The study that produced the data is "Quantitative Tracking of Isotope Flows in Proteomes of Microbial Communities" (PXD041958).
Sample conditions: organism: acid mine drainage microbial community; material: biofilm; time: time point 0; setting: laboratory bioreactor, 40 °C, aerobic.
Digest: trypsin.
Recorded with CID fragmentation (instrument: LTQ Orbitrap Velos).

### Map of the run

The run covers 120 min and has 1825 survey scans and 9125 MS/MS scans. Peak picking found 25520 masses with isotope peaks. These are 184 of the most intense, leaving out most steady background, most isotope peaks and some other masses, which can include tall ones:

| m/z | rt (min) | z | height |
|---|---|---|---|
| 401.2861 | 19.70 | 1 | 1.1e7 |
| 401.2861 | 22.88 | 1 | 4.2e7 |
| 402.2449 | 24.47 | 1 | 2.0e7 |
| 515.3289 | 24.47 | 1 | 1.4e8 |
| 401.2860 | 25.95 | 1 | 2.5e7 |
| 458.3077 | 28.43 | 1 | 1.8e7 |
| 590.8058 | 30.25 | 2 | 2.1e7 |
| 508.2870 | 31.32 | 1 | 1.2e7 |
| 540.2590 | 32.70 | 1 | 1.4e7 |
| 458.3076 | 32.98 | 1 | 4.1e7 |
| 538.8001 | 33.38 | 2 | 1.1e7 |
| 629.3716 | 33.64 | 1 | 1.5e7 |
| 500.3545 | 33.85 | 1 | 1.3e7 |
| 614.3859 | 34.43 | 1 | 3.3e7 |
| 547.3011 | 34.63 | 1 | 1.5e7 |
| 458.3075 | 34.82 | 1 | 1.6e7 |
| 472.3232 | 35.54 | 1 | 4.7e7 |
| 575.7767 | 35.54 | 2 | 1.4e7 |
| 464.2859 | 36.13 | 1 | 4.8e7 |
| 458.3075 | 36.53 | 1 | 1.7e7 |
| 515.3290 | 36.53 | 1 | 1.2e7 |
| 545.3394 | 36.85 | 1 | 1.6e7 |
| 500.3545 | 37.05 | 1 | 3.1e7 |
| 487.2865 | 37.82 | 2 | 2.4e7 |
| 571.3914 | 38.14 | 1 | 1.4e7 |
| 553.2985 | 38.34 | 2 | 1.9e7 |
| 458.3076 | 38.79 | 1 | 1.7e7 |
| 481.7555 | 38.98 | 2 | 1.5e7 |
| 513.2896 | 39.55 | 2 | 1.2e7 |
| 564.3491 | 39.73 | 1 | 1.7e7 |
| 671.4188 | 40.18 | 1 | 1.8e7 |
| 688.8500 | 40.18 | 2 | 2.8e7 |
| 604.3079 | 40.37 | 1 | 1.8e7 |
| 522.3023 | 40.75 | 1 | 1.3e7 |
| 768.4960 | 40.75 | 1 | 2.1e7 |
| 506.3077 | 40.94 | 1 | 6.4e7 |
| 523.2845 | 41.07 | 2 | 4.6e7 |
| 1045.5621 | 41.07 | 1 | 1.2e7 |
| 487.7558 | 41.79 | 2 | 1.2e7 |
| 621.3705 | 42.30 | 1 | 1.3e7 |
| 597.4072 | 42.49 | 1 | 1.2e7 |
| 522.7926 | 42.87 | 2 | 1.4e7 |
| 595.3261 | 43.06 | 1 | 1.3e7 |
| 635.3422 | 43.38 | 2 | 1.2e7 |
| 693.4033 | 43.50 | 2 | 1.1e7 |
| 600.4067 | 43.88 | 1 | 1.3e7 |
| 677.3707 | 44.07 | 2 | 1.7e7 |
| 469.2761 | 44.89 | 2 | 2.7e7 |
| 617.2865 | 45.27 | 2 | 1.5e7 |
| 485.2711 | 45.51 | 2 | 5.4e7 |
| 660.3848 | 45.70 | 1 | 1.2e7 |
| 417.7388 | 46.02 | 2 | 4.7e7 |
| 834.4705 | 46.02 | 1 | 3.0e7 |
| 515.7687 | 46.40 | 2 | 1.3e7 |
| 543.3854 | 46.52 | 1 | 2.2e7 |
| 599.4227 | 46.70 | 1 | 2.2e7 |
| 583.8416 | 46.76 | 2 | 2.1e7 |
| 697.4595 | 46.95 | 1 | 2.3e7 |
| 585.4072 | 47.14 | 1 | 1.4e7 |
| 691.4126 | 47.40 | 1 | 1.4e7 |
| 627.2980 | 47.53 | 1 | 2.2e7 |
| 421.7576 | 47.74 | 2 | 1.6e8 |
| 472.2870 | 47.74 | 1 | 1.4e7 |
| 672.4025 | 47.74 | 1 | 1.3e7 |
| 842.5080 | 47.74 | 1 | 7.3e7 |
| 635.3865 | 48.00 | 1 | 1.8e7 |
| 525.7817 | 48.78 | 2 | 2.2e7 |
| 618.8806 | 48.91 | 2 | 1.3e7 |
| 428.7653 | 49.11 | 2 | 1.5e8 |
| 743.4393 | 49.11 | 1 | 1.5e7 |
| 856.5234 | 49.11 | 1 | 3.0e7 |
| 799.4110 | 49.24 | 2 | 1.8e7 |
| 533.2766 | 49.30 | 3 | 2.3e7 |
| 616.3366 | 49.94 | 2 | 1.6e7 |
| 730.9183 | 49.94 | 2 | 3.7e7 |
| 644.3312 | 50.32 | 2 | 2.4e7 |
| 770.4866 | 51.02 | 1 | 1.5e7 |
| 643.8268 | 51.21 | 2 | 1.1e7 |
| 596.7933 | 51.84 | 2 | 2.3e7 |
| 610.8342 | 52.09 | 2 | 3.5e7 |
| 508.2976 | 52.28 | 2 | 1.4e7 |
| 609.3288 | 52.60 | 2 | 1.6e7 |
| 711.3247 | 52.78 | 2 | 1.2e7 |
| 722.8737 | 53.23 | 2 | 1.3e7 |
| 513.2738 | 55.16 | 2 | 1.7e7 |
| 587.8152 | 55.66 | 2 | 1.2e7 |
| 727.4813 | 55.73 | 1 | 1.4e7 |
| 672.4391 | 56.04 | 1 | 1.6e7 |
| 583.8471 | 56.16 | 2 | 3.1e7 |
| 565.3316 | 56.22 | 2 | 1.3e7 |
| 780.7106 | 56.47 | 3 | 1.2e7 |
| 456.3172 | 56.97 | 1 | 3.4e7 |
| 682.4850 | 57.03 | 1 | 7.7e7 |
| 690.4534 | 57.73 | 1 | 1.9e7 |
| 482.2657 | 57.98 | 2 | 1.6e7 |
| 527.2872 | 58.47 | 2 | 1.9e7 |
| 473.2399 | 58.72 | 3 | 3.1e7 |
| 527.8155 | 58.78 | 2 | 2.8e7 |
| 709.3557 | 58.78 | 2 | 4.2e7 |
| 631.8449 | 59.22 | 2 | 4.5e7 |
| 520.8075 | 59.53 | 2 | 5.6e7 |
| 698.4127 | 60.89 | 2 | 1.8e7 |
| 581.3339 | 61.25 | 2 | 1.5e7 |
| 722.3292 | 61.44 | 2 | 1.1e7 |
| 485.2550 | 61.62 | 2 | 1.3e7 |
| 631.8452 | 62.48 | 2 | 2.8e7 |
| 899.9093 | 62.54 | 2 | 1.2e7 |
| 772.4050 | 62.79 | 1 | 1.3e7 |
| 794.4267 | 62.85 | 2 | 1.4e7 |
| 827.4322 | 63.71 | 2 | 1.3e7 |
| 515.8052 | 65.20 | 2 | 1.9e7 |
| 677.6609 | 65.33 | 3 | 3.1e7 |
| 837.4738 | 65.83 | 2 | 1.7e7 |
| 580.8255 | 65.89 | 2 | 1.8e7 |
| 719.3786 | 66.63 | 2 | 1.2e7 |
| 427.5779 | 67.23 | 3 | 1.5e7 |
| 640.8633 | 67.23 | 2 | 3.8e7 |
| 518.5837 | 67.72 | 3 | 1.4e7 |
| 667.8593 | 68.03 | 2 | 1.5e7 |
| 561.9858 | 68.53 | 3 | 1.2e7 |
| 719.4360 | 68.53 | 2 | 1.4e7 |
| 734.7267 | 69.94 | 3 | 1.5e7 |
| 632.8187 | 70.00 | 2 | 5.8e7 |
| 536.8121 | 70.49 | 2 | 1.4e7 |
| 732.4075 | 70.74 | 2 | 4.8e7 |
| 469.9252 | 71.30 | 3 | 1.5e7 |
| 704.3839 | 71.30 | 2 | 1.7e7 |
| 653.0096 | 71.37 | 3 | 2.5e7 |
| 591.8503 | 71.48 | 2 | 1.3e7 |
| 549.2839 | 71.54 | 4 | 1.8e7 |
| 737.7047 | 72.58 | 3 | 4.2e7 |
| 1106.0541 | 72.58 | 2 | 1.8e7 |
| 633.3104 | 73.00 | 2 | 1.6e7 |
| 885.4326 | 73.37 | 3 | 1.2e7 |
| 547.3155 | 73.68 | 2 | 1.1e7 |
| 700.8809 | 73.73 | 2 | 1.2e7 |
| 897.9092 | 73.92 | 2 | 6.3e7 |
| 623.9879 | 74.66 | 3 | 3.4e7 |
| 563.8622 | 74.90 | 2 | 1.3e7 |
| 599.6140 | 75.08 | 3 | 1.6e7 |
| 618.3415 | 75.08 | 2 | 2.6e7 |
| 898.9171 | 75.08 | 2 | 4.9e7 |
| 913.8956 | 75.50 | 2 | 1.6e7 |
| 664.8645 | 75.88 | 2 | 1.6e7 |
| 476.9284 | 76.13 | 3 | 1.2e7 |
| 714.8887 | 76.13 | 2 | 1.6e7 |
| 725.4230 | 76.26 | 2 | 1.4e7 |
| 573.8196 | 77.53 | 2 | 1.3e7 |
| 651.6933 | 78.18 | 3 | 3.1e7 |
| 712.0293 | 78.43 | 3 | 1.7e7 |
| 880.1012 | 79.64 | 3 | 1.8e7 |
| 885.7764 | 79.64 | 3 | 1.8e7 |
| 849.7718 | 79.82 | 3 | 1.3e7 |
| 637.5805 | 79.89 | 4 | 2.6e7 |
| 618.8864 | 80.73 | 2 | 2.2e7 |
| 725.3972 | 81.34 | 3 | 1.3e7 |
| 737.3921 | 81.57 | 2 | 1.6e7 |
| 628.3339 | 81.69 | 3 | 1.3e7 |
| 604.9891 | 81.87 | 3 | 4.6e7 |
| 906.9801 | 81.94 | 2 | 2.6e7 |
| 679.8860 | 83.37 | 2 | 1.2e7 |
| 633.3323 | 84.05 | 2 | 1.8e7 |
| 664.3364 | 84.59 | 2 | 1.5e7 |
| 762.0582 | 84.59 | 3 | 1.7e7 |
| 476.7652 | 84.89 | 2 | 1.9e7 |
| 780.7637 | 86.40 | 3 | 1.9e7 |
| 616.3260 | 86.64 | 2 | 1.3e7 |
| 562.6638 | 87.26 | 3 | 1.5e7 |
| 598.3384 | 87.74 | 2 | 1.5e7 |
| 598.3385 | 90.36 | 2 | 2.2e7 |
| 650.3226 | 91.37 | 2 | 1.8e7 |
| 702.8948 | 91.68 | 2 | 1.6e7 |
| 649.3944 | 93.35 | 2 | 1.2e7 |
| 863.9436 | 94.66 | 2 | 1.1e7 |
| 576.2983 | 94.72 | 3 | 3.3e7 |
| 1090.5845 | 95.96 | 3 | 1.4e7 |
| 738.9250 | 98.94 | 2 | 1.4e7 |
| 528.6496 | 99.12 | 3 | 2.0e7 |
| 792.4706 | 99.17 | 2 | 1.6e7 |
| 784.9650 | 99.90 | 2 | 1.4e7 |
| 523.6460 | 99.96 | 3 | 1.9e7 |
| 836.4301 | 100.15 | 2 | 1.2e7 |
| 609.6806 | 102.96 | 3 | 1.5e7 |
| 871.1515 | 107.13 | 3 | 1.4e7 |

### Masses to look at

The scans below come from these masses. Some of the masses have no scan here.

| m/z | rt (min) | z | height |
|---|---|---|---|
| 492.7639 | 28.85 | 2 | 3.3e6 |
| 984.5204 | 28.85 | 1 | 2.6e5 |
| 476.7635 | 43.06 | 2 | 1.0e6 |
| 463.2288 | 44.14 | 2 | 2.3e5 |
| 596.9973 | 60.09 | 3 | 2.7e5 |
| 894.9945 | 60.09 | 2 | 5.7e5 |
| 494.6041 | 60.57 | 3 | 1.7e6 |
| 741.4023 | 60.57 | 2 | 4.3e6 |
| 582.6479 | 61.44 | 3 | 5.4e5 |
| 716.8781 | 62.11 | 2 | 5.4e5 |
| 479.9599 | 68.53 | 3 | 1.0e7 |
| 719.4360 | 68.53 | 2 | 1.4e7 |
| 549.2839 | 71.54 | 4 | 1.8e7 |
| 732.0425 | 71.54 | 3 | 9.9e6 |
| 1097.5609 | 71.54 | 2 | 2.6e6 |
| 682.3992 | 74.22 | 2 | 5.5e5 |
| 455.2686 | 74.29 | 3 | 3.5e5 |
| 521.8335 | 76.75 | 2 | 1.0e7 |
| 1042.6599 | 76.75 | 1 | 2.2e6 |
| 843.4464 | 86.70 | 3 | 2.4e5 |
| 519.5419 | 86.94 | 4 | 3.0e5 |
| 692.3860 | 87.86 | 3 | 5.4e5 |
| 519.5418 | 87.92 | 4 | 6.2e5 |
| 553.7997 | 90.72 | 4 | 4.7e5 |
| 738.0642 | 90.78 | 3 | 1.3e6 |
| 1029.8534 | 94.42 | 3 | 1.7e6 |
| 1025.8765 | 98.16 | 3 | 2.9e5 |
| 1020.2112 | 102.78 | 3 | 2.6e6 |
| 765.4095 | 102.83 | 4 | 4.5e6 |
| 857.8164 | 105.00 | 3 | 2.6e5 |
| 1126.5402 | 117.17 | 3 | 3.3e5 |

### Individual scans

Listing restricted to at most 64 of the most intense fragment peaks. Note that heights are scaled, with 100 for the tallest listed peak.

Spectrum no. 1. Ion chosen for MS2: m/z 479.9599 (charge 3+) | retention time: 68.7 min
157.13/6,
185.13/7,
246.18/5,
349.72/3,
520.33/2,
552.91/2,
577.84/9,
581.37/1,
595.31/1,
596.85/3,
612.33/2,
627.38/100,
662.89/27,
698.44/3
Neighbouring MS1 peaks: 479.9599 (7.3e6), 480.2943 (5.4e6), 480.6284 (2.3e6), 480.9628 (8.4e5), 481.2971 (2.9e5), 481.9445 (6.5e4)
Top candidate: LAVDNVKPLLEVK, almost certain
Ions assigned: 627.38 [y11++], 662.89 [y12++], 577.84 [y10++], 185.13 [b2+], 157.13 [a2+], 246.18 [y2+], 596.85 [b11++], 698.44 [y6+], 349.72 [y6++], 520.33 [y9++], 612.33 [b6+], 595.31 [b6-NH3+]

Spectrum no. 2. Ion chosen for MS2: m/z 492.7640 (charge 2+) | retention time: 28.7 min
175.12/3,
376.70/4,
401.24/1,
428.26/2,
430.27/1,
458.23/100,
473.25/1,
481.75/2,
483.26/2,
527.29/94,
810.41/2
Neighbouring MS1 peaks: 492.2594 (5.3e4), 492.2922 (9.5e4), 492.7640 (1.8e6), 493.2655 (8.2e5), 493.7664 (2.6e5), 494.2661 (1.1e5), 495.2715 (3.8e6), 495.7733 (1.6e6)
Top candidate: GVVRDPGER, highly likely
Ions assigned: 458.23 [y4+], 527.29 [b5+], 175.12 [y1+], 810.41 [b8+]

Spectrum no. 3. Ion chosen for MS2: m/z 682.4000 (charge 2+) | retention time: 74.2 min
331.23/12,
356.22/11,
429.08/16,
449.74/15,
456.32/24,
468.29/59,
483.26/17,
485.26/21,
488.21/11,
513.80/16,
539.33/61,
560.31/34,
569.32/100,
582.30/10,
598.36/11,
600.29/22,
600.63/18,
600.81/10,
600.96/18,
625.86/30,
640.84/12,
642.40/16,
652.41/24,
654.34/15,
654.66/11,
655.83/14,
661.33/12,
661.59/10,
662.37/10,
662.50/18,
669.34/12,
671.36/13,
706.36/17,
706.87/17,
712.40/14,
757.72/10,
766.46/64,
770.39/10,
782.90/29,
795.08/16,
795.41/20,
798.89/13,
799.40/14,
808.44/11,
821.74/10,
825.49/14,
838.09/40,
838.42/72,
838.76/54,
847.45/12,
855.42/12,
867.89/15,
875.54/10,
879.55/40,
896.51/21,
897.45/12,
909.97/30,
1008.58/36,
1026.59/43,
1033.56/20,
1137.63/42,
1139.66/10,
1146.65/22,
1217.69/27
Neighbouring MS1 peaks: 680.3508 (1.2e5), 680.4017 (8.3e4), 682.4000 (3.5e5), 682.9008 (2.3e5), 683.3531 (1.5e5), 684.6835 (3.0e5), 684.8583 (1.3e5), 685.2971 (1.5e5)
Top candidate: LLEELNIAHLAK, almost certain
Ions assigned: 569.32 [y10++], 766.46 [y7+], 539.33 [y5+], 468.29 [y4+], 1137.63 [y10+], 879.55 [y8+], 1008.58 [y9+], 560.31 [y10-H2O++], 625.86 [y11++], 1217.69 [b11+], 652.41 [y6+], 1146.65 [b10+], 485.26 [b4+], 896.51 [b8+], 1033.56 [b9+], 712.40 [b6+], 331.23 [y3+], 356.22 [b3+], 808.44 [b7-NH3+]

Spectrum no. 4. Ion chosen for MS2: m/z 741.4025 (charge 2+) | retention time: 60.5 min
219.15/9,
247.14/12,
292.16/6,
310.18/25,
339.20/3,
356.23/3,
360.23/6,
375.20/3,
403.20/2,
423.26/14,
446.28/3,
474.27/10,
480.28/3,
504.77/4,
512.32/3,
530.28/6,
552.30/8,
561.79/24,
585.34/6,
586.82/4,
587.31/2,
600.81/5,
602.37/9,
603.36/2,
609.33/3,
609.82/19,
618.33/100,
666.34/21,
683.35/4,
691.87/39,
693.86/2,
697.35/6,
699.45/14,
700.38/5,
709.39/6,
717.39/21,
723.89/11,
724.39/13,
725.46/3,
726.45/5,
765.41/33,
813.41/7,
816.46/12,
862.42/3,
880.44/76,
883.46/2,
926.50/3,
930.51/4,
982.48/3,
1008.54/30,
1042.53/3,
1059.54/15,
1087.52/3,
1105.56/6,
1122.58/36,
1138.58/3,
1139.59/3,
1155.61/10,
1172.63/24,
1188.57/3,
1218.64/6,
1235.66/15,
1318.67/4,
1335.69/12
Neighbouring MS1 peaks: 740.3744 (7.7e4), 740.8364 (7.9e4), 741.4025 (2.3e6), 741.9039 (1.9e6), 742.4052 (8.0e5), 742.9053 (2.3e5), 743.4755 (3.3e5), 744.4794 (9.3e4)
Top candidate: VFLNKDVNEIYK, almost certain
Ions assigned: 618.33 [y10++], 880.44 [y7+], 691.87 [y11++], 1122.58 [y9+], 765.41 [y6+], 1008.54 [y8+], 310.18 [y2+], 1172.63 [b10+], 561.79 [y9++], 666.34 [y5+], 717.39 [b6+], 609.82 [y10-NH3++], 1235.66 [y10+], 1059.54 [b9+], 423.26 [y3+], 247.14 [b2+], 816.46 [b7+], 1335.69 [b11+], 474.27 [b4+], 1155.61 [b10-NH3+], 602.37 [b5+], 219.15 [a2+], 552.30 [y4+], 1218.64 [y10-NH3+], 585.34 [b5-NH3+], 530.28 [b9++], 1105.56 [y9-NH3+], 360.23 [b3+], 292.16 [y2-H2O+], 504.77 [y8++], 1318.67 [b11-NH3+], 683.35 [y11-NH3++], 930.51 [b8+], 586.82 [b10++], 1042.53 [b9-NH3+], 862.42 [y7-H2O+], 356.23 [LNK internal], 609.33 [y10-H2O++], 446.28 [a4+], 375.20 [FLN internal]

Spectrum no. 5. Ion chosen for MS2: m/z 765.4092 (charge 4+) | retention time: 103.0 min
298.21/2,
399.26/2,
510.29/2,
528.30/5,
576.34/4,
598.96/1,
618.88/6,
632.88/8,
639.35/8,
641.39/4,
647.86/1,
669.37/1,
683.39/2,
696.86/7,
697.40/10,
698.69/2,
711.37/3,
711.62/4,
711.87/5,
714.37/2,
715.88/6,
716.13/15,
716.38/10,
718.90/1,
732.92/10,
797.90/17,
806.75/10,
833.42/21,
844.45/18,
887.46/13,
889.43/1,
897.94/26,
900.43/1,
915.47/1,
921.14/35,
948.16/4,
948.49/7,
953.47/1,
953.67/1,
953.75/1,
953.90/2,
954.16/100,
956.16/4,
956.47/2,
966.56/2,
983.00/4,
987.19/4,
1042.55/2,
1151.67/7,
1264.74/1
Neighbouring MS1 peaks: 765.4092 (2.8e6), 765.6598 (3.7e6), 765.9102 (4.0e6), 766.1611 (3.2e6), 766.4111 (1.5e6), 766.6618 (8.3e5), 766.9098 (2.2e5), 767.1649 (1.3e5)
Top candidate: VVVTEIDPIKGLEAAMDGYAVMPIKEAAK, almost certain
Ions assigned: 954.16 [y27+++], 921.14 [y26+++], 897.94 [y17++], 833.42 [y16++], 844.45 [y24+++], 797.90 [y15++], 716.13 [y27++++ M+1], 887.46 [y25+++], 716.38 [y27++++ M+2], 732.92 [b14++], 697.40 [b13++], 806.75 [y23+++], 632.88 [b12++], 639.35 [y12++], 696.86 [y13++], 1151.67 [b11+], 715.88 [y27++++], 528.30 [b5+], 641.39 [b6+], 576.34 [b11++], 987.19 [y28+++], 983.00 [y19++], 510.29 [b5-H2O+], 399.26 [b4+], 298.21 [b3+], 1264.74 [b12+], 889.43 [y17-NH3++], 598.96 [y17+++]

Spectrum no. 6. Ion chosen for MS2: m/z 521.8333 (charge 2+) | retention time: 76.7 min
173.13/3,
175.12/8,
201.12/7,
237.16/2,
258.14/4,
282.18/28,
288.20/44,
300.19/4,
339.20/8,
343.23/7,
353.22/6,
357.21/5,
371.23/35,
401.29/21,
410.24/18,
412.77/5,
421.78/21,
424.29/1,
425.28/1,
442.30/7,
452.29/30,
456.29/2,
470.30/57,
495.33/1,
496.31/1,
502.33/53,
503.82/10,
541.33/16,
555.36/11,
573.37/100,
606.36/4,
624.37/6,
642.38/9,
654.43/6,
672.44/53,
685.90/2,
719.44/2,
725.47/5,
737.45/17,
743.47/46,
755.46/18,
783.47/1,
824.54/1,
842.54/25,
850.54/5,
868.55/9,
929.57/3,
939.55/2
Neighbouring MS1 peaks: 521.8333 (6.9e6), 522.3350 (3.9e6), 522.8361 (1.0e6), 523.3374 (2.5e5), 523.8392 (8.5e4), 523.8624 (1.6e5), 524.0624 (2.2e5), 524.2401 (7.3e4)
Top candidate: LSVAVATLLR, almost certain
Ions assigned: 573.37 [y5+], 470.30 [b5+], 672.44 [y6+], 502.33 [y4+], 743.47 [y7+], 288.20 [y2+], 371.23 [b4+], 452.29 [b5-H2O+], 282.18 [b3-H2O+], 842.54 [y8+], 401.29 [y3+], 421.78 [y8++], 755.46 [b8+], 737.45 [b8-H2O+], 541.33 [b6+], 555.36 [y5-H2O+], 642.38 [b7+], 868.55 [b9+], 175.12 [y1+], 201.12 [b2+], 343.23 [a4+], 442.30 [a5+], 624.37 [b7-H2O+], 654.43 [y6-H2O+], 353.22 [b4-H2O+], 412.77 [y8-H2O++], 357.21 [SVAV internal], 850.54 [b9-H2O+], 725.47 [y7-H2O+], 258.14 [SVA internal], 300.19 [b3+], 929.57 [y9+], 173.13 [a2+]

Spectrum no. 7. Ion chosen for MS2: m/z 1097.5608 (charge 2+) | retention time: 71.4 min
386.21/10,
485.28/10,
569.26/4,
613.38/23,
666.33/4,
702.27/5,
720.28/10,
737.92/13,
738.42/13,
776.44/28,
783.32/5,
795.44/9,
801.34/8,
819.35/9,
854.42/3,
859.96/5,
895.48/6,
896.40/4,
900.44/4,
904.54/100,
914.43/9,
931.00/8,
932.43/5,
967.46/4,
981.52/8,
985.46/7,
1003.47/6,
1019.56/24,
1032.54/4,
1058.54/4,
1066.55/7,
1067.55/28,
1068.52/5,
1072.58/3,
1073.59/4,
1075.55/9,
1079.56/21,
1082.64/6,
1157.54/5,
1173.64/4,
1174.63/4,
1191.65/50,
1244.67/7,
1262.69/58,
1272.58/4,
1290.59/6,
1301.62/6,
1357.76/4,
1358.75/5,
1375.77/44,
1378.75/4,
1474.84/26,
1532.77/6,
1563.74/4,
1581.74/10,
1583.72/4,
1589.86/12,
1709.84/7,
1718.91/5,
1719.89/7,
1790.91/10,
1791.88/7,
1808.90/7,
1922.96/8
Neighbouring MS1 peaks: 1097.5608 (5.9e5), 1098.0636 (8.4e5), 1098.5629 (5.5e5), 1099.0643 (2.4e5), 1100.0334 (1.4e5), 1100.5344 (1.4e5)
Top candidate: MTTAAEDVLATADKYKVNPR, almost certain
Ions assigned: 904.54 [y7+], 1262.69 [y11+], 1191.65 [y10+], 1375.77 [y12+], 776.44 [y6+], 1474.84 [y13+], 1019.56 [y8+], 613.38 [y5+], 738.42 [y13++ M+1], 737.92 [y13++], 1589.86 [y14+], 485.28 [y4+], 1790.91 [b17-H2O+], 720.28 [b7+], 386.21 [y3+], 1581.74 [b15+], 914.43 [b9-H2O+], 795.44 [y14++], 819.35 [b8+], 981.52 [y18++], 931.00 [y17++], 801.34 [b8-H2O+], 1922.96 [b18+], 985.46 [b10-H2O+], 1709.84 [b16+], 1808.90 [b17+], 1244.67 [y11-H2O+], 1791.88 [b17-NH3+], 1290.59 [b13+], 895.48 [y16++], 1003.47 [b10+], 1718.91 [y15+], 859.96 [y15++], 932.43 [b9+], 702.27 [b7-H2O+], 1157.54 [b12-H2O+], 1358.75 [y12-NH3+], 1357.76 [y12-H2O+], 1173.64 [y10-H2O+], 1272.58 [b13-H2O+], 1563.74 [b15-H2O+], 1174.63 [y10-NH3+], 1072.58 [y9-H2O+]

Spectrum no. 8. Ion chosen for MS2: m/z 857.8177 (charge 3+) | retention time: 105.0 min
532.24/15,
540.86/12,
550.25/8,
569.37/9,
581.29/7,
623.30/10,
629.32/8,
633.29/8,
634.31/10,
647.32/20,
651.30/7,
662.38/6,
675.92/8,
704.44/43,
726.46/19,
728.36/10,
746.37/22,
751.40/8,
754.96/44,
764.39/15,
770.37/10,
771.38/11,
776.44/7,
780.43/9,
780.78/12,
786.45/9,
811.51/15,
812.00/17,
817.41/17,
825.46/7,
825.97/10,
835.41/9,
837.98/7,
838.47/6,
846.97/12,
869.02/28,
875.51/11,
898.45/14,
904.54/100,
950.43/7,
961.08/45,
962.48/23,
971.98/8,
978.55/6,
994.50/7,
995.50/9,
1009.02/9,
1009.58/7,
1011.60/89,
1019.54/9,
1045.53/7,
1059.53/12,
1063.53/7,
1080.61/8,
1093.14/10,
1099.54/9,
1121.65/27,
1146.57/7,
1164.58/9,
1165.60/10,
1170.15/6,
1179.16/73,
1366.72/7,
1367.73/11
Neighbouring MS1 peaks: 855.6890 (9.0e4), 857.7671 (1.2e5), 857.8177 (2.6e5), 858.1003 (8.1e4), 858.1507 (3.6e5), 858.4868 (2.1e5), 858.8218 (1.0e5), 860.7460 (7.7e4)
Top candidate: TLDGYTLADITGNVGLLKPILIDR, almost certain
Ions assigned: 904.54 [y17++], 1011.60 [y19++], 1179.16 [y22++], 961.08 [y18++], 754.96 [y14++], 704.44 [y13++], 869.02 [y16++], 1121.65 [y21++], 746.37 [b7-H2O+], 726.46 [y6+], 817.41 [b8-H2O+], 812.00 [y15++ M+1], 764.39 [b7+], 811.51 [y15++], 532.24 [b5-H2O+], 540.86 [y9++], 1093.14 [y20++], 623.30 [a6+], 835.41 [b8+], 569.37 [y10++], 1164.58 [b11+], 633.29 [b6-H2O+], 550.25 [b5+], 675.92 [y12++], 1063.53 [b10+], 651.30 [b6+], 950.43 [b9+], 1045.53 [b10-H2O+], 1146.57 [b11-H2O+], 1170.15 [y22-H2O++]

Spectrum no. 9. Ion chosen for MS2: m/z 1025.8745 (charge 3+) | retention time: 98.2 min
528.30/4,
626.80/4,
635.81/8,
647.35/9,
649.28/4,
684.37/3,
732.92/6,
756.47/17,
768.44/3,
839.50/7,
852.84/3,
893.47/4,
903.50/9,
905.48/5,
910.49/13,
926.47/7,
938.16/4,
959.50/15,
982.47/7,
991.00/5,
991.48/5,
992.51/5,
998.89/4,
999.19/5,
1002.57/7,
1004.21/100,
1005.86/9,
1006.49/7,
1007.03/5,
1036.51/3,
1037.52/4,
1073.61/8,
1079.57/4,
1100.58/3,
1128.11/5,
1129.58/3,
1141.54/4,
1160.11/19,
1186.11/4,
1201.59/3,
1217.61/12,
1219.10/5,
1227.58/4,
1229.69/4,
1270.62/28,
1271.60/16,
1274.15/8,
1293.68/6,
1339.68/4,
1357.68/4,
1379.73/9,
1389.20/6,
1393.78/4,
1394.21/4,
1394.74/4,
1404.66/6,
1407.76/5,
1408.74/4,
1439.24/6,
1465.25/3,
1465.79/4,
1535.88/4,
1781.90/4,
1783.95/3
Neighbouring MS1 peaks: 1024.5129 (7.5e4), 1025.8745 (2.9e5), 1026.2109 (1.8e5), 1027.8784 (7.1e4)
Top candidate: VVVTEIDPIKGLEAAMDGYAVM[Oxidation]PIKEAAK via the M+1 peak, almost certain
Ions assigned: 1004.21 [prec-CH4SO+++], 1160.11 [y22++], 756.47 [y7+], 959.50 [y27+++], 1217.61 [y23++], 647.35 [y12++], 903.50 [y8+], 1274.15 [y24++], 1073.61 [y10+], 982.47 [y19-NH3++], 839.50 [y8-CH4SO+], 926.47 [y26+++], 1002.57 [y9+], 1293.68 [y12+], 732.92 [b14++], 1389.20 [y26++], 1128.11 [y22-CH4SO++], 991.00 [y19++], 992.51 [b19-H2O++], 1229.69 [y12-CH4SO+], 528.30 [b5+], 1393.78 [b13+], 1535.88 [b15+], 1781.90 [b17+], 1408.74 [y13+], 768.44 [b15++]

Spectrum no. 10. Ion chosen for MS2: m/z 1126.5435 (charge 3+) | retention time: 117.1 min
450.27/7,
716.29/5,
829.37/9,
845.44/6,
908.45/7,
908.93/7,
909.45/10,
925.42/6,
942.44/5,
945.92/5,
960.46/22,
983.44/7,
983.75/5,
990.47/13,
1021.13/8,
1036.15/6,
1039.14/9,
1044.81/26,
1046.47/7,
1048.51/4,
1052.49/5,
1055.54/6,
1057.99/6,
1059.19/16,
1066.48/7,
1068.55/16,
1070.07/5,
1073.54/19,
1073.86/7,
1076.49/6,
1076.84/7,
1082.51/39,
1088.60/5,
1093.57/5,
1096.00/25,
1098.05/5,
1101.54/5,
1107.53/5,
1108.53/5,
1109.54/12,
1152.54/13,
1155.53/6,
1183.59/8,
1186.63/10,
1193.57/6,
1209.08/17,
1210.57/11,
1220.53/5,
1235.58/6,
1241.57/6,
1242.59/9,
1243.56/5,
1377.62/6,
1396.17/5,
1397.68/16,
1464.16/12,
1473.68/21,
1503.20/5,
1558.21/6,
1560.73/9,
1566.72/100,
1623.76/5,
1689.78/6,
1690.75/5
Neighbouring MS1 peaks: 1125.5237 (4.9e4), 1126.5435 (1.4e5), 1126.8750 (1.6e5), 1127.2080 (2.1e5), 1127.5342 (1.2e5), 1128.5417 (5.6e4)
Top candidate: IAPPAPETMFQDVYENSNWIIDEERGEIL via the M+1 peak, highly likely
Ions assigned: 1566.72 [b27++], 960.46 [y8+], 1473.68 [b25++], 1073.54 [y9+], 1397.68 [b13+], 1152.54 [y19-H2O++], 990.47 [y16++], 1464.16 [y24++], 1186.63 [y10+], 909.45 [b9+ M+1], 1560.73 [b14+], 1183.59 [b11+], 450.27 [b5+], 908.45 [b9+], 908.93 [y15++], 1055.54 [b10+], 845.44 [y7+], 1558.21 [b27-NH3++], 1689.78 [b15+], 942.44 [y8-H2O+], 1623.76 [y28-NH3++]

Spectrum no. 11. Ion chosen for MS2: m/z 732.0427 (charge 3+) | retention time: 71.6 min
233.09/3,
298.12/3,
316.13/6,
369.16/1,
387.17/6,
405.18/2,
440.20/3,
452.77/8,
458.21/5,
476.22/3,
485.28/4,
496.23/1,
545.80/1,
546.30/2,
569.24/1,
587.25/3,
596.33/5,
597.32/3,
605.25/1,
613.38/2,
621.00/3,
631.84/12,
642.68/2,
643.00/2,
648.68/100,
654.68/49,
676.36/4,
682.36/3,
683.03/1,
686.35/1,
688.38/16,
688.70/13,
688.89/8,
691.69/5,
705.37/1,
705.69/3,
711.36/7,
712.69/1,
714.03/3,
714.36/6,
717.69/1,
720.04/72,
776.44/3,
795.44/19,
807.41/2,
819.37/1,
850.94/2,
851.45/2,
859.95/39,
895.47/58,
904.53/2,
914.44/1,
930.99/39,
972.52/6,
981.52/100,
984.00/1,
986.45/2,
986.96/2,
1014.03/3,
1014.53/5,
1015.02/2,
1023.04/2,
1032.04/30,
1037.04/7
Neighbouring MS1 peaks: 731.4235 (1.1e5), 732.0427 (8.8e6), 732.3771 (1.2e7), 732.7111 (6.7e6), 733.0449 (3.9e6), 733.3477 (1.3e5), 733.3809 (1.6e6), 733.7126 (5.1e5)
Same neutral mass as scan 7, in a different charge state and at about the same time. The peaks in common include that scan's y5+, y6+, y7+, y14++, y15++, y16++, y17++ and y18++.
Top candidate: MTTAAEDVLATADKYKVNPR, almost certain
Ions assigned: 981.52 [y18++], 895.47 [y16++], 654.68 [y18+++], 930.99 [y17++], 859.95 [y15++], 1032.04 [y19++], 795.44 [y14++], 631.84 [y11++], 452.77 [y7++], 316.13 [b3-H2O+], 387.17 [b4-H2O+], 972.52 [y18-H2O++], 596.33 [y10++], 458.21 [b5-H2O+], 485.28 [y4+], 476.22 [b5+], 776.44 [y6+], 233.09 [b2+], 587.25 [b6-H2O+], 621.00 [y17+++], 405.18 [b4+], 850.94 [y15-H2O++], 904.53 [y7+], 613.38 [y5+], 546.30 [y9++ M+1], 1023.04 [y19-H2O++], 605.25 [b6+], 545.80 [y9++]

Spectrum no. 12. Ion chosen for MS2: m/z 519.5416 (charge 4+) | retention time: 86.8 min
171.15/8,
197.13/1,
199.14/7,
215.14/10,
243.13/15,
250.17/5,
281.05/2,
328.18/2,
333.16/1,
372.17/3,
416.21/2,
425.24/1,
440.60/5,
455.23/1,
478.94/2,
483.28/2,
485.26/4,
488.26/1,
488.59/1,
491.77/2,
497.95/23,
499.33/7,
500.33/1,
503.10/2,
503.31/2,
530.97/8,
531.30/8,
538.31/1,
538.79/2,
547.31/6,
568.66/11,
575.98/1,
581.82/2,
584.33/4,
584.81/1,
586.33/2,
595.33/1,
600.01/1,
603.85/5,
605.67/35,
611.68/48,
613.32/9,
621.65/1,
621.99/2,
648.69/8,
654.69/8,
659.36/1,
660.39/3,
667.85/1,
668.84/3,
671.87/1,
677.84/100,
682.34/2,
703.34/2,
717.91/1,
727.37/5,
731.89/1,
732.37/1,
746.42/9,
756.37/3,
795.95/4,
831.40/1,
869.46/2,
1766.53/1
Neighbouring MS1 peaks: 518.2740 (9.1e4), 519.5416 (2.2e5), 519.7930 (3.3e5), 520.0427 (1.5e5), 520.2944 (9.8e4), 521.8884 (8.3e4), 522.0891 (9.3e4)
Top candidate: LEQ[Deamidated]LVGDLIQHSLEPVRK, almost certain
Ions assigned: 611.68 [y16+++], 497.95 [y13+++], 243.13 [b2+], 568.66 [y15+++], 215.14 [a2+], 746.42 [y13++], 531.30 [y14+++ M+1], 654.69 [y17+++], 530.97 [y14+++], 499.33 [y4+], 547.31 [y9++], 603.85 [y10++], 440.60 [y11+++], 250.17 [y4++], 795.95 [y14++], 584.33 [b5+], 485.26 [b4+], 372.17 [b3+], 756.37 [b7+], 660.39 [y11++], 478.94 [y12+++], 869.46 [b8+], 538.79 [y9-NH3++], 483.28 [y8++], 197.13 [PV internal], 538.31 [y9-H2O++], 667.85 [b12++]

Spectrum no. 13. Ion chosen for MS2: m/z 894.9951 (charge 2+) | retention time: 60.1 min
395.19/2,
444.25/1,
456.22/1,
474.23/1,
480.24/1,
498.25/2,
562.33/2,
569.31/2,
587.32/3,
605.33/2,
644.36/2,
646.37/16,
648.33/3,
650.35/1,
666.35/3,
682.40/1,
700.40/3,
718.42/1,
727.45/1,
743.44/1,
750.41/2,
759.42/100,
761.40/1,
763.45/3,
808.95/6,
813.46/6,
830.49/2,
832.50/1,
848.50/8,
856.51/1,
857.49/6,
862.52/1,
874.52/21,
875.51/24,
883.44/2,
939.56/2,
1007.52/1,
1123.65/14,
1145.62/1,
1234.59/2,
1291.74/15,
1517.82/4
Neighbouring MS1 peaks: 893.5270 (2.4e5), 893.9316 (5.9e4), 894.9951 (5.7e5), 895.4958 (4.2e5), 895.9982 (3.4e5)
Top candidate: ATVPEPAPSPVVTVTAPR, almost certain
Ions assigned: 759.42 [y15++], 646.37 [y13++], 1291.74 [y13+], 1123.65 [y11+], 808.95 [y16++], 1517.82 [b16+], 648.33 [b7-H2O+], 666.35 [b7+], 498.25 [b5+], 750.41 [y15-H2O++], 939.56 [y9+], 395.19 [PEPA internal], 644.36 [y6+], 562.33 [y11++], 480.24 [b5-H2O+], 743.44 [y7+], 444.25 [y4+], 1145.62 [b12+]

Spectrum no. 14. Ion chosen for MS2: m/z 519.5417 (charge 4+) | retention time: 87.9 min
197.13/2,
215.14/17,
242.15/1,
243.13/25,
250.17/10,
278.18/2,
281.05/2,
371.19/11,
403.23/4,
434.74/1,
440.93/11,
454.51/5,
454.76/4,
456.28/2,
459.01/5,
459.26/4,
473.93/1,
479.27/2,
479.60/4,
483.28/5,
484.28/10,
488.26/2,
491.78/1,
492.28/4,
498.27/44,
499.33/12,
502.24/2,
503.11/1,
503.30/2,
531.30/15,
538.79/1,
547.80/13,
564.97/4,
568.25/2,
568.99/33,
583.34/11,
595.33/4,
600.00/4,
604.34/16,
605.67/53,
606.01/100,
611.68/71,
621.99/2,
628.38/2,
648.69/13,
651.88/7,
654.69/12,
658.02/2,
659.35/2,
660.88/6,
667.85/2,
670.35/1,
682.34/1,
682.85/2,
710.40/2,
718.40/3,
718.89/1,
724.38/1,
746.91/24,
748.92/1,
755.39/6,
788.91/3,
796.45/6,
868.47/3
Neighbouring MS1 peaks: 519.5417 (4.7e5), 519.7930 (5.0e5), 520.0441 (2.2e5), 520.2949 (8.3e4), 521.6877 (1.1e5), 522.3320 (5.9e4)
The same precursor as scan 12. A modification may sit on another residue here, which would move the fragments between the two sites. Recurring here: scan 12's b2+, b12++, y4+, y4++, y8++, y16+++ and y17+++.
Top candidate: LEQLVGDLIQ[Deamidated]HSLEPVRK, almost certain
Ions assigned: 611.68 [y16+++], 498.27 [y13+++], 568.99 [y15+++], 243.13 [b2+], 746.91 [y13++], 215.14 [a2+], 604.34 [y10++], 531.30 [y14+++], 547.80 [y9++], 654.69 [y17+++], 499.33 [y4+], 371.19 [b3+], 583.34 [b5+], 440.93 [y11+++], 484.28 [b4+], 250.17 [y4++], 651.88 [y11-H2O++], 755.39 [b7+], 796.45 [y14++], 660.88 [y11++], 459.01 [y16++++], 483.28 [y8++], 403.23 [y10+++], 459.26 [y16++++ M+1], 788.91 [b14++], 868.47 [b8+], 718.40 [y12++], 667.85 [b12++], 479.27 [y12+++], 628.38 [y5+], 456.28 [a4+], 197.13 [PV internal], 538.79 [y9-H2O++], 242.15 [QL internal]

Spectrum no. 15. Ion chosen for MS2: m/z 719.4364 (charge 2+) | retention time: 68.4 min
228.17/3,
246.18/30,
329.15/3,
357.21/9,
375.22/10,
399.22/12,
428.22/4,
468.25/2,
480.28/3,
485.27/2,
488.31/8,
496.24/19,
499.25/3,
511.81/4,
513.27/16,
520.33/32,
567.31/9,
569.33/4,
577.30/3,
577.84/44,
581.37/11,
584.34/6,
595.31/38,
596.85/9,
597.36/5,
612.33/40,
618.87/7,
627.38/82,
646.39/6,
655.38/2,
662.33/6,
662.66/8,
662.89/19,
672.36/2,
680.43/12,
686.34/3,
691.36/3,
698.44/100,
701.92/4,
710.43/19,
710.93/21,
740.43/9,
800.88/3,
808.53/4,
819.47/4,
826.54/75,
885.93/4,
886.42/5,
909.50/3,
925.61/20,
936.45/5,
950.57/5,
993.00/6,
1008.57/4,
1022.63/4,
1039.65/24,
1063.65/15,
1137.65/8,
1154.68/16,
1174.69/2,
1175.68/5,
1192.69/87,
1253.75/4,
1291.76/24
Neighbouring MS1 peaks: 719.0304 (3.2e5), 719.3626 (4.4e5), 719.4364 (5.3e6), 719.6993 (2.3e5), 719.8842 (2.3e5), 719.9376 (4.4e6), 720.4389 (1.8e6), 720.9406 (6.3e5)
The same neutral mass as scan 1, at another charge and at about the same time. Shared peaks include scan 1's b6+, b11++, y2+, y6+, y9++, y10++, y11++ and y12++.
Top candidate: LAVDNVKPLLEVK, almost certain
Ions assigned: 698.44 [y6+], 1192.69 [b11+], 627.38 [y11++], 826.54 [y7+], 577.84 [y10++], 612.33 [b6+], 595.31 [b6-NH3+], 520.33 [y9++], 246.18 [y2+], 1039.65 [y9+], 1291.76 [b12+], 710.93 [prec-NH3++], 925.61 [y8+], 710.43 [prec-H2O++], 496.24 [b5-NH3+], 662.89 [y12++], 513.27 [b5+], 1154.68 [y10+], 1063.65 [b10+], 680.43 [y6-H2O+], 399.22 [b4+], 375.22 [y3+], 740.43 [b7+], 357.21 [y3-H2O+], 596.85 [b11++], 1137.65 [y10-NH3+], 488.31 [y4+], 618.87 [y11-NH3++], 646.39 [b12++], 584.34 [a6+], 950.57 [b9+], 511.81 [y9-NH3++], 1022.63 [y9-NH3+], 1253.75 [y11+], 569.33 [y10-NH3++], 819.47 [b8-H2O+], 428.22 [VDNV internal], 808.53 [y7-H2O+], 329.15 [VDN internal], 228.17 [y2-H2O+], 485.27 [a5+]

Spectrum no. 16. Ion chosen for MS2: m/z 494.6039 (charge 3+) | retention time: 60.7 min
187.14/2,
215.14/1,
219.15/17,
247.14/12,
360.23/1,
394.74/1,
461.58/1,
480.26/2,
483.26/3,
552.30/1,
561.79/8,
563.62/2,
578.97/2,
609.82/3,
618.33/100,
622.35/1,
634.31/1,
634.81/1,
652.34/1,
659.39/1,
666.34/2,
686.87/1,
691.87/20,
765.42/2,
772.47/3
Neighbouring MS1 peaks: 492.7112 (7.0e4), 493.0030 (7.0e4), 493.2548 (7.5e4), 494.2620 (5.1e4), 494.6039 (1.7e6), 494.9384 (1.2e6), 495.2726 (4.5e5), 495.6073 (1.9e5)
The same neutral mass as scan 4, at another charge and at about the same time. The peaks in common include that scan's b2+, b3+, y4+, y5+, y9++, y10++ and y11++.
Top candidate: VFLNKDVNEIYK, almost certain
Ions assigned: 618.33 [y10++], 691.87 [y11++], 219.15 [a2+], 247.14 [b2+], 561.79 [y9++], 609.82 [y10-NH3++], 666.34 [y5+], 552.30 [y4+], 360.23 [b3+], 461.58 [y11+++]

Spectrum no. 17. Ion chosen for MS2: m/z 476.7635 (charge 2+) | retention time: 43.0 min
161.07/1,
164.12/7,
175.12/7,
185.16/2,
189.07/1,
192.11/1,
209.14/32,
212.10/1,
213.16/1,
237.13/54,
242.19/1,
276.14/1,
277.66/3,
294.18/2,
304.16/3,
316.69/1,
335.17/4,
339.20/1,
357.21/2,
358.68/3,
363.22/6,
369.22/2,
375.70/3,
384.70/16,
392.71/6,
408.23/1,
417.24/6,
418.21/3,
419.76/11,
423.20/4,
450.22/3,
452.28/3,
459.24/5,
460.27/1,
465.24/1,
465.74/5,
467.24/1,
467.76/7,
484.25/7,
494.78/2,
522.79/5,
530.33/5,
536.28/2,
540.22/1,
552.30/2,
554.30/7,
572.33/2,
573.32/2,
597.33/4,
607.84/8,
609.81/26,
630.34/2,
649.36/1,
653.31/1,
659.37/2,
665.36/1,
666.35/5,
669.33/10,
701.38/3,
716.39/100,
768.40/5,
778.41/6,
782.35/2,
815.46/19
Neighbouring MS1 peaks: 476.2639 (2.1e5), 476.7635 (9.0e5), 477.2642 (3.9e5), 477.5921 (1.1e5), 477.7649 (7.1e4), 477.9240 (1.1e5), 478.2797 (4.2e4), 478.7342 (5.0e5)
Top candidate: HVGEILER, almost certain
Ions assigned: 716.39 [y6+], 237.13 [b2+], 209.14 [a2+], 815.46 [y7+], 467.76 [prec-H2O++], 175.12 [y1+], 778.41 [b7+], 417.24 [y3+], 530.33 [y4+], 423.20 [b4+], 304.16 [y2+], 659.37 [y5+], 536.28 [b5+], 276.14 [b3-H2O+], 212.10 [b4++], 649.36 [b6+], 408.23 [y7++]

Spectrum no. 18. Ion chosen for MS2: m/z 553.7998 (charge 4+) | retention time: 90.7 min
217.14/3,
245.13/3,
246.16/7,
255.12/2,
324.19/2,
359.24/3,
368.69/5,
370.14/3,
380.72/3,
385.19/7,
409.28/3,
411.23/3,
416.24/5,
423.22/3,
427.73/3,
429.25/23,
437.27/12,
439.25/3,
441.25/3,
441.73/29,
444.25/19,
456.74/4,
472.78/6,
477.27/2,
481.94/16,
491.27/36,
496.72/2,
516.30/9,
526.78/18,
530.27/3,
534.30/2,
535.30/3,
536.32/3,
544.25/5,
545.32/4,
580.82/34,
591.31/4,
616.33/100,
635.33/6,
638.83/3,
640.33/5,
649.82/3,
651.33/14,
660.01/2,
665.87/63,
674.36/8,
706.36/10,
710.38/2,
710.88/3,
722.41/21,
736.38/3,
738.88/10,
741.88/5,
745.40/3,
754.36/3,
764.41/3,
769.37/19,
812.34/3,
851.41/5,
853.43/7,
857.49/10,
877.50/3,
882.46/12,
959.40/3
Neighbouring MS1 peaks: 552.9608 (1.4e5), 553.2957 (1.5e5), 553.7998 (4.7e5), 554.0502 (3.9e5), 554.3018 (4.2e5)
Top candidate: KPEVDAQ[Deamidated]LVAESIASQLEKR, highly likely
Ions assigned: 616.33 [y11++], 665.87 [y12++], 491.27 [b9++], 580.82 [y10++], 441.73 [b8++], 722.41 [y13++], 769.37 [b7+], 444.25 [y12+++], 526.78 [b10++], 481.94 [y13+++], 882.46 [b8+], 516.30 [y9++], 385.19 [b7++], 472.78 [y8++], 416.24 [y7++], 640.33 [b6+], 591.31 [b11++], 411.23 [y11+++], 380.72 [y6++]

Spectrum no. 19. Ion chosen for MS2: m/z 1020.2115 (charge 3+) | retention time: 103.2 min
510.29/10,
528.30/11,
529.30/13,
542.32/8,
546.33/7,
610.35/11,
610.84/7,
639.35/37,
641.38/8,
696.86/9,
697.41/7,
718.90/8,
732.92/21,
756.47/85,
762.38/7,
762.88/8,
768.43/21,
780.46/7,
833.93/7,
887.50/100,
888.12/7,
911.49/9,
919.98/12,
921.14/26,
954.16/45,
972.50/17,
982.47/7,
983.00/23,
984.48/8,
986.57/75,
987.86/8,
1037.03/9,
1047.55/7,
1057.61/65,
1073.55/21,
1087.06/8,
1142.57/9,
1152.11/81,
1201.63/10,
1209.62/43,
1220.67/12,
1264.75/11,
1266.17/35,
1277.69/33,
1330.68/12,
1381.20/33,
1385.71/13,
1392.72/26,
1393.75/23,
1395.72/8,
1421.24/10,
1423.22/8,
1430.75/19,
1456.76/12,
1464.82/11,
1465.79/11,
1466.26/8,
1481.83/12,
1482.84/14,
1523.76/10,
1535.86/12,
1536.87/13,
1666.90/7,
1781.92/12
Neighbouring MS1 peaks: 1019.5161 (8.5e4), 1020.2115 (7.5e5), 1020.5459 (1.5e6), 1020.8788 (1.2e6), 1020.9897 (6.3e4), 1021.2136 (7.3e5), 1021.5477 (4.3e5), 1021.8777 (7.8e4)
Same neutral mass as scan 5, at another charge and at about the same time. Recurring here: that scan's b12+, b13++, b14++, y12++, y13++, y19++, y26+++ and y27+++.
Top candidate: VVVTEIDPIKGLEAAMDGYAVMPIKEAAK, almost certain
Ions assigned: 887.50 [y8+], 756.47 [y7+], 1152.11 [y22++], 986.57 [y9+], 1057.61 [y10+], 954.16 [y27+++], 1209.62 [y23++], 639.35 [y12++], 1266.17 [y24++], 1277.69 [y12+], 1381.20 [y26++], 921.14 [y26+++], 1392.72 [y13+], 983.00 [y19++], 768.43 [b15++], 732.92 [b14++], 1430.75 [y27++], 1536.87 [b15+ M+1], 529.30 [y10++], 1385.71 [b26++], 1330.68 [y25++], 1781.92 [b17+], 1456.76 [b28++], 1220.67 [y11+], 919.98 [b18++], 1535.86 [b15+], 1264.75 [b12+], 610.35 [PIKEAA internal], 528.30 [b5+], 1464.82 [b14+], 1523.76 [y14+], 1421.24 [b27++], 510.29 [b5-H2O+], 1037.03 [b20++], 696.86 [y13++], 641.38 [b6+], 762.88 [y14++ M+1], 697.41 [b13++], 762.38 [y14++], 546.33 [y5+], 610.84 [y11++], 1666.90 [b16+]

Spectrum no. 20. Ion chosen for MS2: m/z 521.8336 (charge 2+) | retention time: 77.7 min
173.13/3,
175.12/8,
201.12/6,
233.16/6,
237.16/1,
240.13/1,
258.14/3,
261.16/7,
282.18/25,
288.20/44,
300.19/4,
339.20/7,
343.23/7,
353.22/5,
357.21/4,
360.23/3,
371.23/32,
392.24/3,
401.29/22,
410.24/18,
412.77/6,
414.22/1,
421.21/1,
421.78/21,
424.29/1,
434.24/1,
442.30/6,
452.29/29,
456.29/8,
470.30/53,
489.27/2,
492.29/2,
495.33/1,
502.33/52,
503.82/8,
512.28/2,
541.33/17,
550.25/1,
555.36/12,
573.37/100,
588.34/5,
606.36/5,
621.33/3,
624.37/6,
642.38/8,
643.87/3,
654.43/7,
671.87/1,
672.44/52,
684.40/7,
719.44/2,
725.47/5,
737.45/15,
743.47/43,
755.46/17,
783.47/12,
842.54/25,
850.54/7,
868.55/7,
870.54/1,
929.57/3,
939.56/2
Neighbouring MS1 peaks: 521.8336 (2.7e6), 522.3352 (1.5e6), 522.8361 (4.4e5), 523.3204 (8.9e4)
The same precursor as scan 6. The peaks in common include that scan's y3+, y4+, y5+, y6+, y7+, y8+, y8++ and y9+.
Top candidate: LSVAVATLLR, almost certain
Ions assigned: 573.37 [y5+], 470.30 [b5+], 502.33 [y4+], 672.44 [y6+], 288.20 [y2+], 743.47 [y7+], 371.23 [b4+], 452.29 [b5-H2O+], 282.18 [b3-H2O+], 842.54 [y8+], 401.29 [y3+], 421.78 [y8++], 755.46 [b8+], 541.33 [b6+], 737.45 [b8-H2O+], 555.36 [y5-H2O+], 456.29 [y9-H2O++], 175.12 [y1+], 642.38 [b7+], 868.55 [b9+], 343.23 [a4+], 654.43 [y6-H2O+], 850.54 [b9-H2O+], 442.30 [a5+], 412.77 [y8-H2O++], 201.12 [b2+], 624.37 [b7-H2O+], 353.22 [b4-H2O+], 725.47 [y7-H2O+], 300.19 [b3+], 357.21 [SVAV internal], 258.14 [SVA internal], 929.57 [y9+], 173.13 [a2+], 240.13 [SVA-H2O internal]

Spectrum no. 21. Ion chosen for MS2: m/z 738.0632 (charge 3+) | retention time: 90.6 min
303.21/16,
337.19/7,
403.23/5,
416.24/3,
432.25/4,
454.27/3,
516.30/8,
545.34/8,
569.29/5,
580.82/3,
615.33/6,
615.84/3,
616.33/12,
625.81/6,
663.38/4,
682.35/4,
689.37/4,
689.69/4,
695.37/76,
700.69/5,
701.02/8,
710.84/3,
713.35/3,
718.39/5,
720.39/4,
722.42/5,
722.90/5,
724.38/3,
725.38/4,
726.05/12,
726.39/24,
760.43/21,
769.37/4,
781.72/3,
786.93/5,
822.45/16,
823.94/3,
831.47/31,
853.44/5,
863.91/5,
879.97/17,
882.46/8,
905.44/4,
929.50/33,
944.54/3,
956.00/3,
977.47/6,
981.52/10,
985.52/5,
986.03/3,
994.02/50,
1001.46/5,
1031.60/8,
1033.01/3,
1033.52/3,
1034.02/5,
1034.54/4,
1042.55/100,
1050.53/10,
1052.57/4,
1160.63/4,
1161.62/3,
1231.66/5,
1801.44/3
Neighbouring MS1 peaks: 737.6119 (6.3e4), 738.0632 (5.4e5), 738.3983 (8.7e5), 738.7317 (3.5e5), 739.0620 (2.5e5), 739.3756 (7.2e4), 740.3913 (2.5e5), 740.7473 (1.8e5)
The same neutral mass as scan 18, at another charge and at about the same time. The peaks in common include scan 18's b7+, b8+, y7++, y9++, y10++, y11++ and y13++.
Top candidate: KPEVDAQ[Deamidated]LVAESIASQLEKR, almost certain
Ions assigned: 1042.55 [y19++], 695.37 [y19+++], 994.02 [y18++], 929.50 [y17++], 831.47 [y7+], 760.43 [y6+], 879.97 [y16++], 303.21 [y2+], 822.45 [y15++], 616.33 [y11++], 981.52 [b9+], 545.34 [y4+], 882.46 [b8+], 1031.60 [y9+], 516.30 [y9++], 337.19 [b3-H2O+], 625.81 [b12-H2O++], 722.42 [y13++], 569.29 [b5+], 985.52 [y18-NH3++], 1034.02 [y19-NH3++], 786.93 [y14++], 1231.66 [y11+], 432.25 [y3+], 1052.57 [b10+], 769.37 [b7+], 1034.54 [b10-H2O+], 682.35 [b13-H2O++], 1160.63 [y10+], 944.54 [y8+], 1033.52 [y19-H2O++], 580.82 [y10++], 454.27 [b4+], 416.24 [y7++]

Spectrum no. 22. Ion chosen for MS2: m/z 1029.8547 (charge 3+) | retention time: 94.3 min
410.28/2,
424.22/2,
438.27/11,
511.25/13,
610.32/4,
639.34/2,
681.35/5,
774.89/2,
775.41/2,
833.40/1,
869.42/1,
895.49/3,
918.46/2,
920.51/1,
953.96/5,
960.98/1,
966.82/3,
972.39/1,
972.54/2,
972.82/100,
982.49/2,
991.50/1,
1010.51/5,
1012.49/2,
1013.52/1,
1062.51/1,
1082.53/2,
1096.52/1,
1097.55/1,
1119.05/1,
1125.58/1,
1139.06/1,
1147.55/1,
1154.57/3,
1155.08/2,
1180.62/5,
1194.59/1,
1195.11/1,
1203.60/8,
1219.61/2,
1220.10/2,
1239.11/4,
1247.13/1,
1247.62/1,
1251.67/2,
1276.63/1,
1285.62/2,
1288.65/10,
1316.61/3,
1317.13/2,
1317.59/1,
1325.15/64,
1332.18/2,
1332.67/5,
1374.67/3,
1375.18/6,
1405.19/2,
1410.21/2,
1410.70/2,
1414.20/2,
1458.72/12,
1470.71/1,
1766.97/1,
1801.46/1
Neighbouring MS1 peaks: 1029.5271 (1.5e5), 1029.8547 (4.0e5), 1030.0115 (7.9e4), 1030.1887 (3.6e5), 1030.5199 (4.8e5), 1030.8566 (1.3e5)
Top candidate: GIPAVPFELNESHFPAEAGLDTLAVSYNK via the M+1 peak, almost certain
Ions assigned: 972.82 [y27+++], 1325.15 [y24++], 511.25 [y4+], 1458.72 [y27++], 438.27 [b5+], 1288.65 [b25++], 1203.60 [b23++], 1375.18 [y25++ M+1], 953.96 [b18++], 681.35 [y6+], 1010.51 [y9+], 1332.67 [b26++ M+1], 1180.62 [y11+], 610.32 [y5+], 1239.11 [b24++], 1374.67 [y25++], 895.49 [y8+], 1316.61 [y24-NH3++], 424.22 [y3+], 410.28 [a5+], 982.49 [b19++], 1332.18 [b26++], 918.46 [b17++], 1405.19 [b27-NH3++], 774.89 [y15++], 1251.67 [y12+], 1410.21 [y26++], 1096.52 [b21++], 1276.63 [y23++], 1194.59 [b23-H2O++], 1195.11 [b23-NH3++], 1470.71 [b28++]

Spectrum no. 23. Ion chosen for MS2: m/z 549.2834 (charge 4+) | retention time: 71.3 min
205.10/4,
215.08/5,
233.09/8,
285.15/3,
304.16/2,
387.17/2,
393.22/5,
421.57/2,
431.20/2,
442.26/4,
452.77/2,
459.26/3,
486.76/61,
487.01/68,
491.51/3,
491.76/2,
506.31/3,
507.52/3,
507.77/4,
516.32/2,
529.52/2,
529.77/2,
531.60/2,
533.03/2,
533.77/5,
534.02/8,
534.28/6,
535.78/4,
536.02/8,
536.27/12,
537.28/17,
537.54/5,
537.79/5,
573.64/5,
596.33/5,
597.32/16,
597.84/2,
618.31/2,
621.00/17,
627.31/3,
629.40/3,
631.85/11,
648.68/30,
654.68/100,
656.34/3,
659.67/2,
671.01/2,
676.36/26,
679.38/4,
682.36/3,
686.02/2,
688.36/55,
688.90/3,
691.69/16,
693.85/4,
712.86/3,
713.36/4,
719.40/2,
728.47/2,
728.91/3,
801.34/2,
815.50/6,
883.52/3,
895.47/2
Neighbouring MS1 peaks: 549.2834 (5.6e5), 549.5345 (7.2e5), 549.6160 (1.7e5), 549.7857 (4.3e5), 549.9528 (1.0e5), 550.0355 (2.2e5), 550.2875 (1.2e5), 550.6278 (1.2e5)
Same neutral mass as scan 11, in a different charge state and at about the same time. The peaks in common include scan 11's b2+, y7++, y10++, y11++, y16++, y17+++ and y18+++.
Top candidate: MTTAAEDVLATADKYKVNPR, highly likely
Ions assigned: 654.68 [y18+++], 688.36 [y19+++], 621.00 [y17+++], 597.32 [y16+++], 631.85 [y11++], 233.09 [b2+], 596.33 [y10++], 215.08 [b2-H2O+], 573.64 [y15+++], 205.10 [a2+], 679.38 [y12-H2O++], 459.26 [y12+++], 728.91 [y13-H2O++], 895.47 [y16++], 452.77 [y7++], 421.57 [y11+++], 801.34 [b8-H2O+], 387.17 [b4-H2O+]

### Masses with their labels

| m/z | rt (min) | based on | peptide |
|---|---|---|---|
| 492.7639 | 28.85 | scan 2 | GVVRDPGER |
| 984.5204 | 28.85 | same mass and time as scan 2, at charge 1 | GVVRDPGER |
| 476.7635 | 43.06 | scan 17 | HVGEILER |
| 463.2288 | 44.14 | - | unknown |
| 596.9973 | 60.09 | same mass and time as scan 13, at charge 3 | ATVPEPAPSPVVTVTAPR |
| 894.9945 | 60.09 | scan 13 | ATVPEPAPSPVVTVTAPR |
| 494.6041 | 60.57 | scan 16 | VFLNKDVNEIYK |
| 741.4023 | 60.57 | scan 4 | VFLNKDVNEIYK |
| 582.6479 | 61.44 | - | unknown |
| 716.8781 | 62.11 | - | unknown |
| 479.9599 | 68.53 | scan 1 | LAVDNVKPLLEVK |
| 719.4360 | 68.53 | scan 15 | LAVDNVKPLLEVK |
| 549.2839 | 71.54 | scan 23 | MTTAAEDVLATADKYKVNPR |
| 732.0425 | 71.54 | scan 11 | MTTAAEDVLATADKYKVNPR |
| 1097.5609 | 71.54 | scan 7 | MTTAAEDVLATADKYKVNPR |
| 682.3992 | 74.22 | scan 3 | LLEELNIAHLAK |
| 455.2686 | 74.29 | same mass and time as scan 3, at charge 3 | LLEELNIAHLAK |
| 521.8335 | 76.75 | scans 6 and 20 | LSVAVATLLR |
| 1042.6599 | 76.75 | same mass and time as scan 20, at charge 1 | LSVAVATLLR |
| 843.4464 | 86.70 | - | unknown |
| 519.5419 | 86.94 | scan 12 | LEQ[Deamidated]LVGDLIQHSLEPVRK |
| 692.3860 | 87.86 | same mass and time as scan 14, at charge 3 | LEQLVGDLIQ[Deamidated]HSLEPVRK |
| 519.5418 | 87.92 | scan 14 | LEQLVGDLIQ[Deamidated]HSLEPVRK |
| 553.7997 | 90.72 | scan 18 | KPEVDAQ[Deamidated]LVAESIASQLEKR |
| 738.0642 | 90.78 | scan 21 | KPEVDAQ[Deamidated]LVAESIASQLEKR |
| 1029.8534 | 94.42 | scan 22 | GIPAVPFELNESHFPAEAGLDTLAVSYNK via the M+1 peak |
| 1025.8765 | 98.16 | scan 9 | VVVTEIDPIKGLEAAMDGYAVM[Oxidation]PIKEAAK via the M+1 peak |
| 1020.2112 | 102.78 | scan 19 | VVVTEIDPIKGLEAAMDGYAVMPIKEAAK |
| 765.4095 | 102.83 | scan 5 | VVVTEIDPIKGLEAAMDGYAVMPIKEAAK |
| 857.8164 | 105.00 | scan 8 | TLDGYTLADITGNVGLLKPILIDR |
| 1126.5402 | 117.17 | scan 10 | IAPPAPETMFQDVYENSNWIIDEERGEIL via the M+1 peak |